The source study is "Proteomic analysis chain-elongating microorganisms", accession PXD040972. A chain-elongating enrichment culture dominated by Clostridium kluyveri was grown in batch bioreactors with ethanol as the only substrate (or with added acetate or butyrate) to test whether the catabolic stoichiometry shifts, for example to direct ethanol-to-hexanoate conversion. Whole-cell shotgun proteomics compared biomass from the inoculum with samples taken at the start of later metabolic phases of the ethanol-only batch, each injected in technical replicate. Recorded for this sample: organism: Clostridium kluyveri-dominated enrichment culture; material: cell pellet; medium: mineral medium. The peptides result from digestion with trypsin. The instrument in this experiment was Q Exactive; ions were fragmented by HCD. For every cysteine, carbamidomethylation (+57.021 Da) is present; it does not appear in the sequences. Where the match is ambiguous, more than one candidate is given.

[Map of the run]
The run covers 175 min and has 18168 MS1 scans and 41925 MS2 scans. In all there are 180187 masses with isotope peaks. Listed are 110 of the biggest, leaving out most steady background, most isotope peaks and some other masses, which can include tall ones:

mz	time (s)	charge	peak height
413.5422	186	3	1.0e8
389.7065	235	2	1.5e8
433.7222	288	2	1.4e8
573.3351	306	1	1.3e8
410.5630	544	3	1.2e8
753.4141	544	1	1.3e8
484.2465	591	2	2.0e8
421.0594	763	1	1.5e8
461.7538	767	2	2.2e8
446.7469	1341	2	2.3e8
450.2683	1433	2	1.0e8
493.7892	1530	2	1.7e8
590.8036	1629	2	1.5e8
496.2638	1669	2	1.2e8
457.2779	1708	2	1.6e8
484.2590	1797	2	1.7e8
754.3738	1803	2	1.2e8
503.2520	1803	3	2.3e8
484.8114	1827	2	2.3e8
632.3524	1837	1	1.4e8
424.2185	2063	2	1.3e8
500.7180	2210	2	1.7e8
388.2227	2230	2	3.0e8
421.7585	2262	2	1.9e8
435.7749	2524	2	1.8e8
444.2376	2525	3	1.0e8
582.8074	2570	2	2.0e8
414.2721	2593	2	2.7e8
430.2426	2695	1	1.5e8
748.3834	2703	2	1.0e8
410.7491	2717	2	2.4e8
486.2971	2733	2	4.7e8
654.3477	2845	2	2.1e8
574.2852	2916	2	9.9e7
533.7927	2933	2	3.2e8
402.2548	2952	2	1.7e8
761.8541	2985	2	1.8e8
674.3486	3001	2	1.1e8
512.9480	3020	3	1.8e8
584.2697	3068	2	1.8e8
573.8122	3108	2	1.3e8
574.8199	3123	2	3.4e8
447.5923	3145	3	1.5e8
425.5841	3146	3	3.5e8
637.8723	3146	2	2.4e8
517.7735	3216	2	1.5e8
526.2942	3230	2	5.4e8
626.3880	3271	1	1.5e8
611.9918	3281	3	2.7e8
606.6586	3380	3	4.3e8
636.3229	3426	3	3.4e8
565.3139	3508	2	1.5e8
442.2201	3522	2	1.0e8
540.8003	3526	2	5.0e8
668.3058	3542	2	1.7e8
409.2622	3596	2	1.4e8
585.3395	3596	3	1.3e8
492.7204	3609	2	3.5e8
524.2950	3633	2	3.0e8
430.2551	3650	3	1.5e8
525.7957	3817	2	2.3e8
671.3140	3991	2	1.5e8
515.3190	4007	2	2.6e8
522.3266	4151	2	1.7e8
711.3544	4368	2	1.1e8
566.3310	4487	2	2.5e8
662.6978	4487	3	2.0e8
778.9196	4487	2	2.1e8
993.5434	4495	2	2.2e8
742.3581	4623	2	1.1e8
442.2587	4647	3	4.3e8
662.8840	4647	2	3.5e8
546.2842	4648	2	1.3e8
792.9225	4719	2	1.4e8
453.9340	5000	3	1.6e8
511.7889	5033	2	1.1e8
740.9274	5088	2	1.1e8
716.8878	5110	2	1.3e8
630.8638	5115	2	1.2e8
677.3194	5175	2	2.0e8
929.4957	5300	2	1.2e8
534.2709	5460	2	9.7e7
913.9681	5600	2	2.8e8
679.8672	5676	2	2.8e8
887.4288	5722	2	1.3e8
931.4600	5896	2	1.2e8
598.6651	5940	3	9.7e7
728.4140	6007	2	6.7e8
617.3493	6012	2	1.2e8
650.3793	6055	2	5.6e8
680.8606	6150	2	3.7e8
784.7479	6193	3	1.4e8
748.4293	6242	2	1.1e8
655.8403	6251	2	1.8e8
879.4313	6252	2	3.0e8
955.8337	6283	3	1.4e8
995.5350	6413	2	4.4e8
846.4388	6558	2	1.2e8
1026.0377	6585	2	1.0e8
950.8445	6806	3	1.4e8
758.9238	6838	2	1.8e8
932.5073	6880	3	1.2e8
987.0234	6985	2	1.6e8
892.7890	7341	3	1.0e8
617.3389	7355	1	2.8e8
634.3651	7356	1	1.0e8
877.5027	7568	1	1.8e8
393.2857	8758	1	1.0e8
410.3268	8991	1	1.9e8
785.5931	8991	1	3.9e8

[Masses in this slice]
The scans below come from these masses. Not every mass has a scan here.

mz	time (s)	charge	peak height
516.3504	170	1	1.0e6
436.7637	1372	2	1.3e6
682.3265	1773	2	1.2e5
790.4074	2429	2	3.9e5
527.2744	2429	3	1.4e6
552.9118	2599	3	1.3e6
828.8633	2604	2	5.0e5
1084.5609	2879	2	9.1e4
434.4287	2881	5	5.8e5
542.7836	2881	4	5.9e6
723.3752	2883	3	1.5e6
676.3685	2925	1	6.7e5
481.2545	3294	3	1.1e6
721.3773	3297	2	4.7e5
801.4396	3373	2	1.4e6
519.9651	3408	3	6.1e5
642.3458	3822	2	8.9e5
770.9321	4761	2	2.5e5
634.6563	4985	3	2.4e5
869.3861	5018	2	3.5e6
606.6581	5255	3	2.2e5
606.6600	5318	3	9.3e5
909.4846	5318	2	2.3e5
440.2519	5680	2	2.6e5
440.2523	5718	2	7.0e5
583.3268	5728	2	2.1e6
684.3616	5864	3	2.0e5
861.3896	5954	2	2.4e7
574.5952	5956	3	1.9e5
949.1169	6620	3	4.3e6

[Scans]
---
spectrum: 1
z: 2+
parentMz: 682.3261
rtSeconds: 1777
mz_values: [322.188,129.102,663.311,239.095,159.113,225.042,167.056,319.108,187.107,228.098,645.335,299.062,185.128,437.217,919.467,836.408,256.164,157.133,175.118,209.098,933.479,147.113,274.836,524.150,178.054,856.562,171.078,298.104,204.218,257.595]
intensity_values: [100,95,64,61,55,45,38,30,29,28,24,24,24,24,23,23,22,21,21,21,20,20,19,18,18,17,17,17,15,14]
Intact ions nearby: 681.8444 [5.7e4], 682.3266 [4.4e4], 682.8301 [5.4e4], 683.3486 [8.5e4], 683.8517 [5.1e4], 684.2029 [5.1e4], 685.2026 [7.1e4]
Explained peaks: 175.12: y1 +R, 322.19: y2 +F, 437.22: y3 +D, 663.31: y5 +PE, 919.47: y8 +GAK, 187.11: b2 +SV, 159.11: a2
Shortlist:
* SVEEGAKPEDFR - 0.99

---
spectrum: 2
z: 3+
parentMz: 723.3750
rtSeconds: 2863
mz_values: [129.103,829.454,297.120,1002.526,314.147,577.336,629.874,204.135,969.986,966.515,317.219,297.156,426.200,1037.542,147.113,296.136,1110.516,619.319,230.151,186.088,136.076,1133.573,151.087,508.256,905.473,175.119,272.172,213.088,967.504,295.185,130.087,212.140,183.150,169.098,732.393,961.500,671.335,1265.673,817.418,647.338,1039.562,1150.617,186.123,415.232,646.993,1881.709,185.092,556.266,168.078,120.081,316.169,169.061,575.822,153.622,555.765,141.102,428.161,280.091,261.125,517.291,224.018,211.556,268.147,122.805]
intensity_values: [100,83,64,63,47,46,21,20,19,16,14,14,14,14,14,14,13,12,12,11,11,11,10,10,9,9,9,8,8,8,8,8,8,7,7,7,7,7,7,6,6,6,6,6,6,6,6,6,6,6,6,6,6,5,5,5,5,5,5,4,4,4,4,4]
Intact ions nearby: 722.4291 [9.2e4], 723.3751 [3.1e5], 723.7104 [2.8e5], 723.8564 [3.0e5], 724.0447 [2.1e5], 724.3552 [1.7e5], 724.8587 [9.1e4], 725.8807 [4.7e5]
Explained peaks: 175.12: y1 +R, 619.32: y5, 732.39: y6 +I, 829.45: y7 +P, 415.23: y7 2+, 966.52: y8 +H, 1037.54: y9 +A, 1150.62: y10 +I, 575.82: y10 2+, 1265.67: y11 +D, 969.99: y17 2+, 646.99: y17 3+, 230.15: b2 +KT, 212.14: b2-H2O, 120.08: imm. F
Shortlist:
* KTPDGEFKDIAHPINTQTR - 0.99

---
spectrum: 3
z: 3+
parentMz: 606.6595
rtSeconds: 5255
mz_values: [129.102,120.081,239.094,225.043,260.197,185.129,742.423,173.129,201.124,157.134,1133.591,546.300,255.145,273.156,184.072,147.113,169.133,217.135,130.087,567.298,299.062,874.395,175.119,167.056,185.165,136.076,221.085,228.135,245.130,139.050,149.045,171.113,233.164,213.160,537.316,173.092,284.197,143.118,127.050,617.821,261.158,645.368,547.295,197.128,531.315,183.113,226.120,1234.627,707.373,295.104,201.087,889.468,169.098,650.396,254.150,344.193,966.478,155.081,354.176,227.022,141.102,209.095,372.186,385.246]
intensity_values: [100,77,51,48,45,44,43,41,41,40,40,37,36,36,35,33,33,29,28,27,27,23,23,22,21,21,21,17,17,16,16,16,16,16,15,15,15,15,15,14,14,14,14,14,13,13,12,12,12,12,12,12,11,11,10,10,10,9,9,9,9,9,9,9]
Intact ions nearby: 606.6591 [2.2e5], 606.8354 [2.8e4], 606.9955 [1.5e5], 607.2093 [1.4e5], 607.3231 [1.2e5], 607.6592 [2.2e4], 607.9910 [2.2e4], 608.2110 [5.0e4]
Explained peaks: 147.11: y1 +K, 260.20: y2 +L, 531.32: y5 +GVD, 889.47: y8 +N[Deamidated]DK, 1133.59: y10 +PF, 567.30: y10 2+, 1234.63: y11 +T, 617.82: y11 2+, 372.19: b5, 129.10: y1-H2O, 130.09: y1-NH3, 127.05: b2-H2O, 184.07: b3-H2O, 354.18: b5-H2O, 344.19: a5, 228.14: int(GVA), 284.20: int(VAI), 385.25: int(AIVT), 120.08: imm. F
Shortlist:
* GSGVAIVTPFN[Deamidated]DKGVDLK - 0.85
* something unlisted - 0.15

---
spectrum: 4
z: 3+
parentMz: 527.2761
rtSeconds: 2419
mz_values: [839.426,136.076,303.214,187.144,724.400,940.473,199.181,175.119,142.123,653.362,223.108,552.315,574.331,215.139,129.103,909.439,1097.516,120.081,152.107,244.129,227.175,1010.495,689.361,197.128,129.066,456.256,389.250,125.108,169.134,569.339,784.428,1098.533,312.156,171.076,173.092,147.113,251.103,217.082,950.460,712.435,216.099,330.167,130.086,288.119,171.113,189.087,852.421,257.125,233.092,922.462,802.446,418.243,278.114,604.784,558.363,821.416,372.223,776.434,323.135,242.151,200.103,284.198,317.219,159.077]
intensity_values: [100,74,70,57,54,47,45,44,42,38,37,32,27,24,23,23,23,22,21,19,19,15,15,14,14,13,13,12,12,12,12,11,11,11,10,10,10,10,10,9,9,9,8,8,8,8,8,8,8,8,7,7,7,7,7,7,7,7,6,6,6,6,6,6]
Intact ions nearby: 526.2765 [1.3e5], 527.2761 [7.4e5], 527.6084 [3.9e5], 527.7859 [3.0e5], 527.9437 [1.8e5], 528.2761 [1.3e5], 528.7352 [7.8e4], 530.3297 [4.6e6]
Explained peaks: 175.12: y1 +R, 303.21: y2 +K, 418.24: y3 +D, 574.33: y5 +GV, 689.36: y6 +D, 852.42: y7 +Y, 909.44: y8 +G, 1010.50: y9 +T, 1097.52: y10 +S, 227.18: b2 +IL, 284.20: b3 +G, 604.78: y11-NH3 2+, 552.32: b6-H2O, 653.36: b7-H2O, 199.18: a2, 242.15: int(LGA), 257.13: int(GAQ), 136.08: imm. Y
Shortlist:
* ILGAQSTGYDGVDKR - 0.99

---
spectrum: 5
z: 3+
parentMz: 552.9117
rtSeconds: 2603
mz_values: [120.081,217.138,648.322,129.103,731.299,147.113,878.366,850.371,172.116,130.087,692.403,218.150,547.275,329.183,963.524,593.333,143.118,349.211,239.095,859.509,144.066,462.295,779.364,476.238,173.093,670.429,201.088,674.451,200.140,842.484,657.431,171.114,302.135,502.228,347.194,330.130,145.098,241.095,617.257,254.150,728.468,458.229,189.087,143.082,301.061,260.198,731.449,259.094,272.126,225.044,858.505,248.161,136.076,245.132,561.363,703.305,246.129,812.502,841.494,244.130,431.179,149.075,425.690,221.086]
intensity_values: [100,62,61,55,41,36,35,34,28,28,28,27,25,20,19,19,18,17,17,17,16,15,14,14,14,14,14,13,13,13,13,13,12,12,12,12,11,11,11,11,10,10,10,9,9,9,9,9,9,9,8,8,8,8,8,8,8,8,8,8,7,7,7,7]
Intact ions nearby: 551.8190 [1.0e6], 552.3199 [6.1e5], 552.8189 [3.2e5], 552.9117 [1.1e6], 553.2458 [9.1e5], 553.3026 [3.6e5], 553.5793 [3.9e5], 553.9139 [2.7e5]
Explained peaks: 147.11: y1 +K, 218.15: y2 +A, 347.19: y3 +E, 476.24: y4 +E, 547.28: y5 +A, 648.32: y6 +T, 779.36: y7 +M, 502.23: b4, 617.26: b5 +D, 731.30: b6 +N, 878.37: b7 +F, 129.10: y1-H2O, 130.09: y1-NH3, 200.14: y2-H2O, 329.18: y3-H2O, 458.23: y4-H2O, 431.18: b7-NH3 2+, 189.09: a2, 703.31: a6, 850.37: a7, 145.10: int(TA-CO), 173.09: int(TA), 201.09: int(AE), 259.09: int(EE), 302.14: int(TAE), 330.13: int(AEE), 120.08: imm. F
Shortlist:
* DTERDNFMTAEEAK - 0.99

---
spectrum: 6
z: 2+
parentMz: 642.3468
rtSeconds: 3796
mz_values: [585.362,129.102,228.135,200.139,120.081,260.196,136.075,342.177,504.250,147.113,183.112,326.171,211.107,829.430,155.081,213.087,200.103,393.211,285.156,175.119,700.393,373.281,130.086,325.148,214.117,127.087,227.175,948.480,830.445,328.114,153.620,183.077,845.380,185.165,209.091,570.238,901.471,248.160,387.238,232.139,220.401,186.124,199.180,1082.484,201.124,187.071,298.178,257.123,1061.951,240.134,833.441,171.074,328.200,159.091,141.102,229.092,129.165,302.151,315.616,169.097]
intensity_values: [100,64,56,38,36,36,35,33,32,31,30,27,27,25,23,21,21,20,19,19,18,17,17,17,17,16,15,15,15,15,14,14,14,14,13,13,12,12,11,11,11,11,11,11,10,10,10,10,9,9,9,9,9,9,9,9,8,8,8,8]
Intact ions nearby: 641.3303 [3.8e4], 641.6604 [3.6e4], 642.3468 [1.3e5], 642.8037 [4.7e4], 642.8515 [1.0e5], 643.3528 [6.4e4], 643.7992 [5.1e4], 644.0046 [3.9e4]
Explained peaks: 147.11: y1 +K, 260.20: y2 +I, 373.28: y3 +I, 585.36: y5 +PD, 700.39: y6 +D, 829.43: y7 +E, 228.14: b2 +LN, 342.18: b3 +N, 129.10: y1-H2O, 130.09: y1-NH3, 211.11: b2-NH3, 325.15: b3-NH3, 200.14: a2, 326.17: int(PDI), 328.11: int(DPD)
Shortlist:
* LNNIEDPDIIK - 0.99

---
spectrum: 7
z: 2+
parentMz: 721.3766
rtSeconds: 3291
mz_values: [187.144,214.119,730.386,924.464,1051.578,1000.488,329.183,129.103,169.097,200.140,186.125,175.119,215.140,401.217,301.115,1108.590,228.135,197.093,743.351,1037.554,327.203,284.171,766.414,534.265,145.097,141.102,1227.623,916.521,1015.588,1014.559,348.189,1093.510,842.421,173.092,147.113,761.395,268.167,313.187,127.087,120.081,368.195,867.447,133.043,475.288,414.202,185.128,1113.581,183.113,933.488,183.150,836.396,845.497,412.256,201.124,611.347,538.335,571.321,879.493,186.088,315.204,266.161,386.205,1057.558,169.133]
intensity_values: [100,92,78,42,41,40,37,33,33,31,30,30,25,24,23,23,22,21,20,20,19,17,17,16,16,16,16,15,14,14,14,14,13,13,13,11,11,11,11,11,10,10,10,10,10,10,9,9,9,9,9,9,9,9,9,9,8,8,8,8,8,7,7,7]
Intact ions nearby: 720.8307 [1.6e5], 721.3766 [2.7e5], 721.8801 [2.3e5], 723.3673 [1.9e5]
Explained peaks: 147.11: y1 +K, 284.17: y2 +H, 743.35: y6, 842.42: y7 +V, 1000.49: y9 +GT, 1113.58: y10 +L, 1227.62: y11 +N, 215.14: b2 +TI, 329.18: b3 +N, 129.10: y1-H2O, 266.16: y2-H2O, 187.14: a2, 386.21: int(NLGT), 133.04: imm. C(cam)
Shortlist:
* TINLGTVCAVEHK - 0.99

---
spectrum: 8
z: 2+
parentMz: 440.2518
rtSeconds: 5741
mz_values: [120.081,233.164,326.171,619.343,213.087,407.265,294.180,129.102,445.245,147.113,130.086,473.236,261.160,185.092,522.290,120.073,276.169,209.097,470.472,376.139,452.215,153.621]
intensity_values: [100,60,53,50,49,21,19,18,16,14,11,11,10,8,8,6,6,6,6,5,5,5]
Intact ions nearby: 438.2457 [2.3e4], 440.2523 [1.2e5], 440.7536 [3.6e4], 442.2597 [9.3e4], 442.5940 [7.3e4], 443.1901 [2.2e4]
Explained peaks: 147.11: y1 +K, 294.18: y2 +F, 407.27: y3 +L, 522.29: y4 +D, 619.34: y5 +P, 261.16: b2 +IF, 473.24: b4 +PD, 129.10: y1-H2O, 130.09: y1-NH3, 276.17: y2-H2O, 233.16: a2, 445.25: a4, 185.09: int(PD-CO), 213.09: int(PD), 326.17: int(PDL), 120.08: imm. F
Shortlist:
* IFPDLFK - 0.90

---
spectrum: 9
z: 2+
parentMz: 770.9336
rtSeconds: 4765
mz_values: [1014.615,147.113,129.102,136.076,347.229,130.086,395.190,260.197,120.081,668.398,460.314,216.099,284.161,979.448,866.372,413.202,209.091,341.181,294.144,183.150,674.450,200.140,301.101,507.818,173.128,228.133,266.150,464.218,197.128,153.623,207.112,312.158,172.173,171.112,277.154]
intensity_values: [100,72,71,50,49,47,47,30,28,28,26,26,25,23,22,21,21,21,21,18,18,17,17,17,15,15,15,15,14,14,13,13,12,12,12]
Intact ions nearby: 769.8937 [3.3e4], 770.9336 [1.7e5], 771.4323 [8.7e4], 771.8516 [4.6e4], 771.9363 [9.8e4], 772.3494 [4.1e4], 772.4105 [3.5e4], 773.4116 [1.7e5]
Explained peaks: 147.11: y1 +K, 260.20: y2 +I, 347.23: y3 +S, 460.31: y4 +I, 674.45: y6 +TI, 1014.62: y9 +PDK, 507.82: y9 2+, 312.16: b3 +[Gln->pyro-Glu]-QSI, 413.20: b4 +T, 129.10: y1-H2O, 130.09: y1-NH3, 294.14: b3-H2O, 395.19: b4-H2O, 284.16: a3, 216.10: int(TN), 341.18: int(PDK), 668.40: int(PDKTII)
Shortlist:
* [Gln->pyro-Glu]-QSITNPDKTIISIK - 0.99

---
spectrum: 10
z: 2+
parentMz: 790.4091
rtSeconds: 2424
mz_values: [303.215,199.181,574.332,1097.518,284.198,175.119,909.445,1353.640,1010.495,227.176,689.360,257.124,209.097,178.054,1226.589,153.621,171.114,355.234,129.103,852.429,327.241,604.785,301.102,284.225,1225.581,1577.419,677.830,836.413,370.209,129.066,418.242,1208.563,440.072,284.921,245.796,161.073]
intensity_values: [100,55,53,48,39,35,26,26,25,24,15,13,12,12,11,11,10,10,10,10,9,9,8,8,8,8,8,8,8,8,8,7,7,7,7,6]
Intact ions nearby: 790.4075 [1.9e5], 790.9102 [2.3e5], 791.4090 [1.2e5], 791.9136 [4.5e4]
Same neutral mass as scan 4, at another charge and at about the same time. Shared peaks include scan 4's y2, y3, y5, y6, y7, y8, y9 and y10.
Explained peaks: 175.12: y1 +R, 303.22: y2 +K, 418.24: y3 +D, 574.33: y5 +GV, 689.36: y6 +D, 852.43: y7 +Y, 909.45: y8 +G, 1010.50: y9 +T, 1097.52: y10 +S, 1225.58: y11 +Q, 1353.64: y13 +GA, 227.18: b2 +IL, 284.20: b3 +G, 355.23: b4 +A, 1208.56: y11-NH3, 604.79: y11-NH3 2+, 199.18: a2, 327.24: a4, 129.07: int(GA), 171.11: int(LG), 257.12: int(GAQ), 370.21: int(LGAQ), 1226.59: y11 isotope
Shortlist:
* ILGAQSTGYDGVDKR - 0.99

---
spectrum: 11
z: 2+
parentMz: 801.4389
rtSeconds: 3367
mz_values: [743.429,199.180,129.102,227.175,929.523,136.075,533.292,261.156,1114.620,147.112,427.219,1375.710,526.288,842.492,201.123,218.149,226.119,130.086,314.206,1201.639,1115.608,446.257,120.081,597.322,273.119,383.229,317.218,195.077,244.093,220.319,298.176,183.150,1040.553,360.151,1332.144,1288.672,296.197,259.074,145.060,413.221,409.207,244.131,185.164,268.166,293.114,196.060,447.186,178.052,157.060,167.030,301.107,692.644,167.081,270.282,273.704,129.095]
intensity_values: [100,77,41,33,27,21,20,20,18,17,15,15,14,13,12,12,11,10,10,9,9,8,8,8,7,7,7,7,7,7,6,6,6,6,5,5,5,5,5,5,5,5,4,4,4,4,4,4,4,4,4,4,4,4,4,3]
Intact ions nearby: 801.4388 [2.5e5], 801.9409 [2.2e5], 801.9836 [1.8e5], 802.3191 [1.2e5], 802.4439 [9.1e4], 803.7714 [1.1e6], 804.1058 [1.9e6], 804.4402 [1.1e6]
Explained peaks: 147.11: y1 +K, 218.15: y2 +A, 317.22: y3 +V, 446.26: y4 +E, 533.29: y5 +S, 743.43: y7 +PI, 842.49: y8 +V, 929.52: y9 +S, 1201.64: y12 +SGQ, 1288.67: y13 +S, 1375.71: y14 +S, 227.18: b2 +II, 314.21: b3 +S, 129.10: y1-H2O, 130.09: y1-NH3, 201.12: y2-NH3, 1040.55: y10-NH3, 296.20: b3-H2O, 383.23: b4-H2O, 199.18: a2, 145.06: int(SG), 273.12: int(SGQ), 298.18: int(PIS), 360.15: int(SSGQ), 427.22: int(PISE), 526.29: int(PISEV), 597.32: int(PISEVA)
Shortlist:
* IISSSGQSVPISEVAK - 0.99

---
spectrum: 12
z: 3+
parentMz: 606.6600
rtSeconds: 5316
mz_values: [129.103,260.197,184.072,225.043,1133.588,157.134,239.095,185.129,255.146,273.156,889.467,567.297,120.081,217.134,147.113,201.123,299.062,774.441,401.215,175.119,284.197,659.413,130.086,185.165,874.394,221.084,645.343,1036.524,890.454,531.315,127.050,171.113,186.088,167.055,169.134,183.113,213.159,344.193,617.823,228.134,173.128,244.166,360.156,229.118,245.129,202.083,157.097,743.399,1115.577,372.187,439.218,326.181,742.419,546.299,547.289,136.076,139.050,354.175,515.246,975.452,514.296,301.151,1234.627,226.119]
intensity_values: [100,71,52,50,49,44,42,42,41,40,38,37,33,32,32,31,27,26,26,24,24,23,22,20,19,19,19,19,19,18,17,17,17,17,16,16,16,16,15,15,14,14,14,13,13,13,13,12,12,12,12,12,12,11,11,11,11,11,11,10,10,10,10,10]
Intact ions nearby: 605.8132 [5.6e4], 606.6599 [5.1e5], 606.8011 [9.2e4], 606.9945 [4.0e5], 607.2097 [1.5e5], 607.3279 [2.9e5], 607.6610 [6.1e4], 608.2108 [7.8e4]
Same precursor as scan 3. The peaks in common include that scan's y1, y2, y5, y8, y10, y10 2+, y11 and y11 2+.
Explained peaks: 147.11: y1 +K, 260.20: y2 +L, 531.32: y5 +GVD, 659.41: y6 +K, 774.44: y7 +D, 889.47: y8 +N[Deamidated], 1036.52: y9 +F, 1133.59: y10 +P, 567.30: y10 2+, 1234.63: y11 +T, 617.82: y11 2+, 202.08: b3 +GSG, 301.15: b4 +V, 372.19: b5 +A, 129.10: y1-H2O, 130.09: y1-NH3, 514.30: y5-NH3, 1115.58: y10-H2O, 127.05: b2-H2O, 184.07: b3-H2O, 354.18: b5-H2O, 273.16: a4, 344.19: a5, 228.13: int(GVA), 284.20: int(VAI), 360.16: int(PFN[Deamidated]), 120.08: imm. F
Shortlist:
* GSGVAIVTPFN[Deamidated]DKGVDLK - 0.99

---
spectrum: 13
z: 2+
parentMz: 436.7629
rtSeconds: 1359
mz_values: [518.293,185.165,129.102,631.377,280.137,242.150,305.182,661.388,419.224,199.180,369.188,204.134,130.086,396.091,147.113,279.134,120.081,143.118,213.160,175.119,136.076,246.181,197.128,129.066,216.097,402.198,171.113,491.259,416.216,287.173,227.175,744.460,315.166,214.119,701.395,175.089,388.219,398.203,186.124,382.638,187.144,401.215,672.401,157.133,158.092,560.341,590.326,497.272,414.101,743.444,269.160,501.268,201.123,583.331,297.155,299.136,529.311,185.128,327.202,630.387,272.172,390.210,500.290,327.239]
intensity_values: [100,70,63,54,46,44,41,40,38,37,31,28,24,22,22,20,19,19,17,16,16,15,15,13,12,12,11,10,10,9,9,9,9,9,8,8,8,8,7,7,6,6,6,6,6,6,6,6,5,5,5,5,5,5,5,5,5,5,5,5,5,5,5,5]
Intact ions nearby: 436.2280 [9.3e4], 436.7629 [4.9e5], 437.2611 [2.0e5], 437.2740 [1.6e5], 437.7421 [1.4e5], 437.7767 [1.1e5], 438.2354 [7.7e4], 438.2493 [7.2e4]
Explained peaks: 147.11: y1 +K, 204.13: y2 +G, 305.18: y3 +T, 419.22: y4 +N, 518.29: y5 +V, 631.38: y6 +I, 744.46: y7 +L, 129.07: b2 +GA, 242.15: b3 +L, 129.10: y1-H2O, 130.09: y1-NH3, 186.12: y2-H2O, 287.17: y3-H2O, 401.22: y4-H2O, 402.20: y4-NH3, 501.27: y5-NH3, 297.16: int(VNT-H2O), 315.17: int(VNT), 327.20: int(IVN)
Shortlist:
* GALIVNTGK - 0.99

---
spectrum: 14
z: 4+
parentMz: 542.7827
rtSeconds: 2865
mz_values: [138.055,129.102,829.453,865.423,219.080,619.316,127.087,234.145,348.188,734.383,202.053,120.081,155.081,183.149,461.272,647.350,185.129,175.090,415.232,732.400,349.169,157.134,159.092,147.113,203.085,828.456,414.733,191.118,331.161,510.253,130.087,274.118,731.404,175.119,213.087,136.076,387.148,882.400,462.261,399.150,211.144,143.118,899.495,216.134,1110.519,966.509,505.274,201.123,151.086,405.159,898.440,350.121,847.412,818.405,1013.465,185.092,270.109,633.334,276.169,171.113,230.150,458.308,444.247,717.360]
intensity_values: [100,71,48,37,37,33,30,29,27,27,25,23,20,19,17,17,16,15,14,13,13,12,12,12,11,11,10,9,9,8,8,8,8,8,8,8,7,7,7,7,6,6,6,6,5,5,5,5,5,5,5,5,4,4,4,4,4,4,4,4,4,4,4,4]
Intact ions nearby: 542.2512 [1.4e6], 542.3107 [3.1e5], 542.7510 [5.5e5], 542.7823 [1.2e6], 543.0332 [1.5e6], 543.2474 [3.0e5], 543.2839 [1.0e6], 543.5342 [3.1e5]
Same neutral mass as scan 2, at another charge and at about the same time. Shared peaks include that scan's b2, y1, y5, y6, y7, y7 2+ and y8.
Explained peaks: 175.12: y1 +R, 276.17: y2 +T, 505.27: y4 +TQ, 619.32: y5 +N, 732.40: y6 +I, 829.45: y7 +P, 415.23: y7 2+, 966.51: y8 +H, 633.33: y11 2+ +DIA, 230.15: b2 +KT, 120.08: imm. F
Shortlist:
* KTPDGEFKDIAHPINTQTR - 0.99
Likely interfering peptide: AM[Oxidation]MSWINSK, charge 2, m/z 542.25; its peaks: 147.11: y1, 219.08: b2, 234.15: y2, 348.19: y3, 350.12: b3, 461.27: y4, 647.35: y5, 734.38: y6, 865.42: y7

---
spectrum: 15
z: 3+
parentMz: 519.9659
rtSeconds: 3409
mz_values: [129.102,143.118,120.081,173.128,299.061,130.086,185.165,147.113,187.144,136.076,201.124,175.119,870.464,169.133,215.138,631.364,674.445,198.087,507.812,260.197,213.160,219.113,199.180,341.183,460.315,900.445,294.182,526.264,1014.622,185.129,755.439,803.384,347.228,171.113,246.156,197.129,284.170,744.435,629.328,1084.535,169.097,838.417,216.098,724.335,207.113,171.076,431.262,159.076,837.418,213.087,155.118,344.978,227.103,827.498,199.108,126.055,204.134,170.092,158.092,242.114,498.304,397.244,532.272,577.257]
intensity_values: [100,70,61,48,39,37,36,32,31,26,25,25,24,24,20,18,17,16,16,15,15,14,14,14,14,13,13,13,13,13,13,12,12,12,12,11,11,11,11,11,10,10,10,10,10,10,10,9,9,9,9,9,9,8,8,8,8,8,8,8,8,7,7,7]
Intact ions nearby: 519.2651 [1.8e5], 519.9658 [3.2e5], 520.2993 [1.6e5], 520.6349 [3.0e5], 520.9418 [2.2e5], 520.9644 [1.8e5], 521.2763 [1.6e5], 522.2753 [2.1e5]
Against scan 9, this peptide measures about 17.02 Da heavier. Shared peaks include scan 9's y1, y2, y3, y4, y6, y9 and y9 2+.
Explained peaks: 147.11: y1 +K, 260.20: y2 +I, 347.23: y3 +S, 460.32: y4 +I, 674.45: y6 +TI, 1014.62: y9 +PDK, 507.81: y9 2+, 216.10: b2 +QS, 129.10: y1-H2O, 130.09: y1-NH3, 198.09: b2-H2O, 526.26: b5-H2O
Shortlist:
* QSITNPDKTIISIK - 0.99

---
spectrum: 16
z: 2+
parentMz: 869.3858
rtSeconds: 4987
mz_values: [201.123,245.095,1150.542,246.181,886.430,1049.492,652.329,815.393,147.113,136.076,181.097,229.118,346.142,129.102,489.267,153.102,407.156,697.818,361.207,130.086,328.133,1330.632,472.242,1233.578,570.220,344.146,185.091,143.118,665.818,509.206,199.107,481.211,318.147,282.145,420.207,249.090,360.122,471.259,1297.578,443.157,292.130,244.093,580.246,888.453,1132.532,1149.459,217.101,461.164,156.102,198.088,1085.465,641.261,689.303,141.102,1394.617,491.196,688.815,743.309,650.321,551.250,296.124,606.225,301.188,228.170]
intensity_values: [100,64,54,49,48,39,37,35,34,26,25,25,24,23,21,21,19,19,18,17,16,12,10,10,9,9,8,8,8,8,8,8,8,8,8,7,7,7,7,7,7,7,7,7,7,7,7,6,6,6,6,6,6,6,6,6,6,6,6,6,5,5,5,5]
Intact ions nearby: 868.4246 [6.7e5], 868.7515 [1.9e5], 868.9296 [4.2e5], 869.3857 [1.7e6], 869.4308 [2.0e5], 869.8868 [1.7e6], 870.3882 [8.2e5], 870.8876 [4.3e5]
Explained peaks: 147.11: y1 +K, 246.18: y2 +V, 361.21: y3 +D, 489.27: y4 +Q, 652.33: y5 +Y, 815.39: y6 +Y, 886.43: y7 +A, 1049.49: y8 +Y, 1150.54: y9 +T, 1297.58: y10 +M[Oxidation], 1394.62: y11 +P, 697.82: y11 2+, 229.12: b2 +DI, 344.15: b3 +D, 129.10: y1-H2O, 130.09: y1-NH3, 228.17: y2-H2O, 471.26: y4-H2O, 472.24: y4-NH3, 1132.53: y9-H2O, 1233.58: y10-CH4SO, 1330.63: y11-CH4SO, 665.82: y11-CH4SO 2+, 688.82: y11-H2O 2+, 689.30: y11-NH3 2+, 570.22: b5-H2O, 201.12: a2, 217.10: int(PM[Oxidation]-CO), 244.09: int(QD), 245.10: int(PM[Oxidation]), 249.09: int(M[Oxidation]T), 292.13: int(YQ), 328.13: int(PM[Oxidation]T-H2O), 346.14: int(PM[Oxidation]T), 360.12: int(DPM[Oxidation]), 407.16: int(YQD), 509.21: int(PM[Oxidation]TY), 580.25: int(PM[Oxidation]TYA), 743.31: int(PM[Oxidation]TYAY), 136.08: imm. Y
Shortlist:
* DIDPM[Oxidation]TYAYYQDVK - 0.99

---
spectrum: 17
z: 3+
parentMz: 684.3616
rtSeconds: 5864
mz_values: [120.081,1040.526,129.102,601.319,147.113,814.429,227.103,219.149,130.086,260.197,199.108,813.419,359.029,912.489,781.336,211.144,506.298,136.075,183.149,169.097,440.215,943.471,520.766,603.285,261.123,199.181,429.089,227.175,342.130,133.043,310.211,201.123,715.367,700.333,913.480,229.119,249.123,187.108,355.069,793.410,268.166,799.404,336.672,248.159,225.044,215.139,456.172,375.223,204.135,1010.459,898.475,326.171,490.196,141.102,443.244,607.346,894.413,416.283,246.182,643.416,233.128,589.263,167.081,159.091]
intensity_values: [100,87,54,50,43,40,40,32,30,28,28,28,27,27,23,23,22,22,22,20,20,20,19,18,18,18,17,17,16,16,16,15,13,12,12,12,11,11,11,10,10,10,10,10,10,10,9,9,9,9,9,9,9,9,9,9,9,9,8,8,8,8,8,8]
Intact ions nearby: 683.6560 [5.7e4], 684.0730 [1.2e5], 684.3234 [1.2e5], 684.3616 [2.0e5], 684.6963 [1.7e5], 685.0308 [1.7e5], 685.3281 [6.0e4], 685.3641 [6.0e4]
Explained peaks: 147.11: y1 +K, 260.20: y2 +I, 375.22: y3 +D, 601.32: y5 +PE, 715.37: y6 +N, 814.43: y7 +V, 943.47: y8 +E, 1040.53: y9 +P, 520.77: y9 2+, 490.20: b4, 603.29: b5 +I, 700.33: b6 +P, 813.42: b7 +L, 912.49: b8 +V, 129.10: y1-H2O, 130.09: y1-NH3, 310.21: int(PLV), 326.17: int(DIP), 342.13: int(PED), 440.22: int(PEVN), 456.17: int(NPED)
Shortlist:
* MDKDIPLVVPEVNPEDIK - 0.99

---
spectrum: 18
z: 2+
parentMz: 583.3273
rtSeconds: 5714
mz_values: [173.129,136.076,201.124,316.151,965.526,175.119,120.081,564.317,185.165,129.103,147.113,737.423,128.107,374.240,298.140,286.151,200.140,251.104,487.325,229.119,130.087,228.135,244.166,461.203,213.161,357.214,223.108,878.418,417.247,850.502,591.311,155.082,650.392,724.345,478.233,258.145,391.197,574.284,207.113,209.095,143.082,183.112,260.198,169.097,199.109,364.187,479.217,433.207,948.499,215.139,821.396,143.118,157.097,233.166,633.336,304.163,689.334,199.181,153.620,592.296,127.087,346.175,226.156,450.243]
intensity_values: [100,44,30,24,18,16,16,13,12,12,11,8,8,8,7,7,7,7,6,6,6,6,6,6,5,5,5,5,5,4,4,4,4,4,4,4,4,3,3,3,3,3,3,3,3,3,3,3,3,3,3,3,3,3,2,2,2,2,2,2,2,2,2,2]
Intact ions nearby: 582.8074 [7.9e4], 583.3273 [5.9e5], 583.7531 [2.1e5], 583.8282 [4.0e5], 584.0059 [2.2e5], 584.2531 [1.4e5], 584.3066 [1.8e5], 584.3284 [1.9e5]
Explained peaks: 147.11: y1 +K, 260.20: y2 +I, 374.24: y3 +N, 487.33: y4 +L, 650.39: y5 +Y, 737.42: y6 +S, 850.50: y7 +L, 965.53: y8 +D, 201.12: b2 +SI, 316.15: b3 +D, 129.10: y1-H2O, 130.09: y1-NH3, 357.21: y3-NH3, 417.25: y7-NH3 2+, 948.50: y8-NH3, 183.11: b2-H2O, 298.14: b3-H2O, 173.13: a2, 200.14: int(LN-CO), 223.11: int(SY-CO), 228.14: int(LN), 229.12: int(ID), 251.10: int(SY), 346.18: int(LSY-H2O), 364.19: int(LSY), 391.20: int(YLN), 478.23: int(SYLN), 479.22: int(DLSY), 136.08: imm. Y
Shortlist:
* SIDLSYLNIK - 0.99

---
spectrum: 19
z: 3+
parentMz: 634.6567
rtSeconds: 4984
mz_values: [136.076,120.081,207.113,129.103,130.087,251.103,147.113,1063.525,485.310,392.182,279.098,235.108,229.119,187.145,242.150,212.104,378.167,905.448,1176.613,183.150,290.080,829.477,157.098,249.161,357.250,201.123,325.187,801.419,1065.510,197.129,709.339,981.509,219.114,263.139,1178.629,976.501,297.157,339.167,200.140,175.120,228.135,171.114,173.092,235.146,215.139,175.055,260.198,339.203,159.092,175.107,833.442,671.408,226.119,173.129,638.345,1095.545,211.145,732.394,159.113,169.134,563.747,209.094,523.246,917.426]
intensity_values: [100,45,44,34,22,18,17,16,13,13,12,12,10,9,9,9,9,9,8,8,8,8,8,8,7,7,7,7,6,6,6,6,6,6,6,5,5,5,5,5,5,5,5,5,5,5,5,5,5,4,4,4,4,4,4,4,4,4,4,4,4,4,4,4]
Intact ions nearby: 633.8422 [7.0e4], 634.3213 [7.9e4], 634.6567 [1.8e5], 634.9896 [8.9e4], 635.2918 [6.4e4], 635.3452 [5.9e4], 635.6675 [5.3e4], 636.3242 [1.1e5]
Explained peaks: 147.11: y1 +K, 260.20: y2 +I, 976.50: y8, 1063.53: y9 +S, 1176.61: y10 +L, 638.35: y11 2+ +V, 235.11: b2 +AY, 129.10: y1-H2O, 130.09: y1-NH3, 207.11: a2, 378.17: int(DYV), 392.18: int(YID), 136.08: imm. Y
Shortlist:
* AYIDYVLSDENKETIK selected as M+1 - 0.90

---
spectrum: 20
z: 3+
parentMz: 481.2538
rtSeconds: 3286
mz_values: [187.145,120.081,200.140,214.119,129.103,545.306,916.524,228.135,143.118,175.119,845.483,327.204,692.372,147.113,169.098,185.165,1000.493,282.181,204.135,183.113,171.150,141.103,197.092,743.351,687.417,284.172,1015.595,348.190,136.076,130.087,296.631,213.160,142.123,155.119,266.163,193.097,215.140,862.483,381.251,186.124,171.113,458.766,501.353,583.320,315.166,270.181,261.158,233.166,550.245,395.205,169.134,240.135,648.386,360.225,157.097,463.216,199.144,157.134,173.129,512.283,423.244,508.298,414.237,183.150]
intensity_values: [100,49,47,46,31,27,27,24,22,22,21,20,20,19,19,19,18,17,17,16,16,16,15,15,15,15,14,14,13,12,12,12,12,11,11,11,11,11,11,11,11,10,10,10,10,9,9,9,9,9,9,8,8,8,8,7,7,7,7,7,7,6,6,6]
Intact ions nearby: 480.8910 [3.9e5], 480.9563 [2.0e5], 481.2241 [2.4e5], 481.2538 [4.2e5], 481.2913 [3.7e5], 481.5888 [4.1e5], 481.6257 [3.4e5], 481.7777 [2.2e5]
Same neutral mass as scan 7, in a different charge state and at about the same time. Shared peaks include that scan's b2, y1, y2, y6 and y9.
Explained peaks: 147.11: y1 +K, 284.17: y2 +H, 512.28: y4 +VE, 583.32: y5 +A, 743.35: y6 +C, 1000.49: y9 +GTV, 215.14: b2 +TI, 129.10: y1-H2O, 130.09: y1-NH3, 266.16: y2-H2O, 395.21: y3-H2O, 187.15: a2
Shortlist:
* TINLGTVCAVEHK - 0.99
Likely interfering peptide: VGLFGGAGVGK, charge 2, m/z 481.28; its peaks: 157.10: b2, 204.14: y2, 270.18: b3, 360.23: y4, 545.31: y7, 692.37: y8, 862.48: y10

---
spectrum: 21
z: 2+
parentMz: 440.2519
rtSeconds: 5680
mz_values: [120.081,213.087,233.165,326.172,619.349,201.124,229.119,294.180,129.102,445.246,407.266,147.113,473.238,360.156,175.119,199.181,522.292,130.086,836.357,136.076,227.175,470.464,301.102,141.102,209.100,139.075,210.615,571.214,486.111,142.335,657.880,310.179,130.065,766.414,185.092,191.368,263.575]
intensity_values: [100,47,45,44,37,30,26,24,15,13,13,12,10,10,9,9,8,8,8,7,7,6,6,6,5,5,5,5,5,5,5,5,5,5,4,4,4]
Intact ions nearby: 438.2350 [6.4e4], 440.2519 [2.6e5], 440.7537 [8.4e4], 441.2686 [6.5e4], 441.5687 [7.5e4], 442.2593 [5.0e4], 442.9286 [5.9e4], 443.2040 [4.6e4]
The same precursor as scan 8. Recurring here: scan 8's b4, y1, y2, y3, y4 and y5.
Explained peaks: 147.11: y1 +K, 294.18: y2 +F, 407.27: y3 +L, 522.29: y4 +D, 619.35: y5 +P, 310.18: y5 2+, 766.41: y6 +F, 473.24: b4, 129.10: y1-H2O, 130.09: y1-NH3, 233.17: a2, 445.25: a4, 185.09: int(PD-CO), 201.12: int(DL-CO), 213.09: int(PD), 229.12: int(DL), 326.17: int(PDL), 360.16: int(FPD), 120.08: imm. F
Shortlist:
* IFPDLFK - 0.95

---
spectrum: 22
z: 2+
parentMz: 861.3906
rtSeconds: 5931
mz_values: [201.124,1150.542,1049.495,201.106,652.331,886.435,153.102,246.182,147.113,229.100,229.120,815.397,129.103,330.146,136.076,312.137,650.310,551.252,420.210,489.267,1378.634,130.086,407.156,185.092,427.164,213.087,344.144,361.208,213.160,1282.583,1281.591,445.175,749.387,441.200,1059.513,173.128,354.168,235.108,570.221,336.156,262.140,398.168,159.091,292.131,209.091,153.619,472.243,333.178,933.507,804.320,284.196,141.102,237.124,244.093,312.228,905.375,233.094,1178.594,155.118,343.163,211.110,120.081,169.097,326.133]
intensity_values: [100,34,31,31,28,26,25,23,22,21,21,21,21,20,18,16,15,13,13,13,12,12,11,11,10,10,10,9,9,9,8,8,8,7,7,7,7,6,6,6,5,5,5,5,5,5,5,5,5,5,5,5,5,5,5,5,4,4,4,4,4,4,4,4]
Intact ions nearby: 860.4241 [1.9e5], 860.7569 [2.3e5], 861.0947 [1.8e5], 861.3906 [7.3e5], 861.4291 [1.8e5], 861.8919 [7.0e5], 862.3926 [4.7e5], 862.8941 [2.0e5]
Against scan 16, this peptide measures about 15.99 Da lighter. Recurring here: scan 16's y2, y3, y4, y5, y6, y7, y8 and y9. Moved by the same mass: that scan's y10 to 1281.59, y11 to 1378.63.
Explained peaks: 147.11: y1 +K, 246.18: y2 +V, 361.21: y3 +D, 489.27: y4 +Q, 652.33: y5 +Y, 815.40: y6 +Y, 886.44: y7 +A, 1049.50: y8 +Y, 1150.54: y9 +T, 1281.59: y10 +M, 1378.63: y11 +P, 229.12: b2 +DI, 344.14: b3 +D, 441.20: b4 +P, 129.10: y1-H2O, 130.09: y1-NH3, 472.24: y4-NH3, 211.11: b2-H2O, 326.13: b3-H2O, 201.12: a2, 185.09: int(DP-CO), 201.11: int(PM-CO), 213.09: int(DP), 229.10: int(PM), 233.09: int(MT), 235.11: int(YA), 244.09: int(QD), 292.13: int(YQ), 312.14: int(PMT-H2O), 330.15: int(PMT), 336.16: int(TYA), 343.16: int(QDV), 407.16: int(YQD), 445.18: int(DPMT), 570.22: int(YYQD), 136.08: imm. Y, 1282.58: y10 isotope
Shortlist:
* DIDPMTYAYYQDVK - 0.99

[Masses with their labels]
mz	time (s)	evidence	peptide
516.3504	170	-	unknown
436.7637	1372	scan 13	GALIVNTGK
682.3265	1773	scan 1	SVEEGAKPEDFR
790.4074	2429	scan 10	ILGAQSTGYDGVDKR
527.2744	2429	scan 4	ILGAQSTGYDGVDKR
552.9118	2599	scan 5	DTERDNFMTAEEAK
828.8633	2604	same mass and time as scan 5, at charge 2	DTERDNFMTAEEAK
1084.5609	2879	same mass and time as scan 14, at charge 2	KTPDGEFKDIAHPINTQTR
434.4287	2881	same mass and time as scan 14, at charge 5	KTPDGEFKDIAHPINTQTR
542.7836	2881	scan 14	KTPDGEFKDIAHPINTQTR
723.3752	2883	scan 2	KTPDGEFKDIAHPINTQTR
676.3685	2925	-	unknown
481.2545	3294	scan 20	TINLGTVCAVEHK
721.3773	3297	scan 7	TINLGTVCAVEHK
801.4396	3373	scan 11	IISSSGQSVPISEVAK
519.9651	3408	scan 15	QSITNPDKTIISIK
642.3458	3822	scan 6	LNNIEDPDIIK
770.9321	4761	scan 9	[Gln->pyro-Glu]-QSITNPDKTIISIK
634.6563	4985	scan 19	AYIDYVLSDENKETIK selected as M+1
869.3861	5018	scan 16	DIDPM[Oxidation]TYAYYQDVK
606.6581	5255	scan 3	GSGVAIVTPFN[Deamidated]DKGVDLK
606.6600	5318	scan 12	GSGVAIVTPFN[Deamidated]DKGVDLK
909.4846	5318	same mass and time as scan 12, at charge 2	GSGVAIVTPFN[Deamidated]DKGVDLK
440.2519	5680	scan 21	IFPDLFK
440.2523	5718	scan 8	IFPDLFK
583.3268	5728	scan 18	SIDLSYLNIK
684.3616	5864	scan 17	MDKDIPLVVPEVNPEDIK
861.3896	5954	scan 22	DIDPMTYAYYQDVK
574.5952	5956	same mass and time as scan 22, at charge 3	DIDPMTYAYYQDVK
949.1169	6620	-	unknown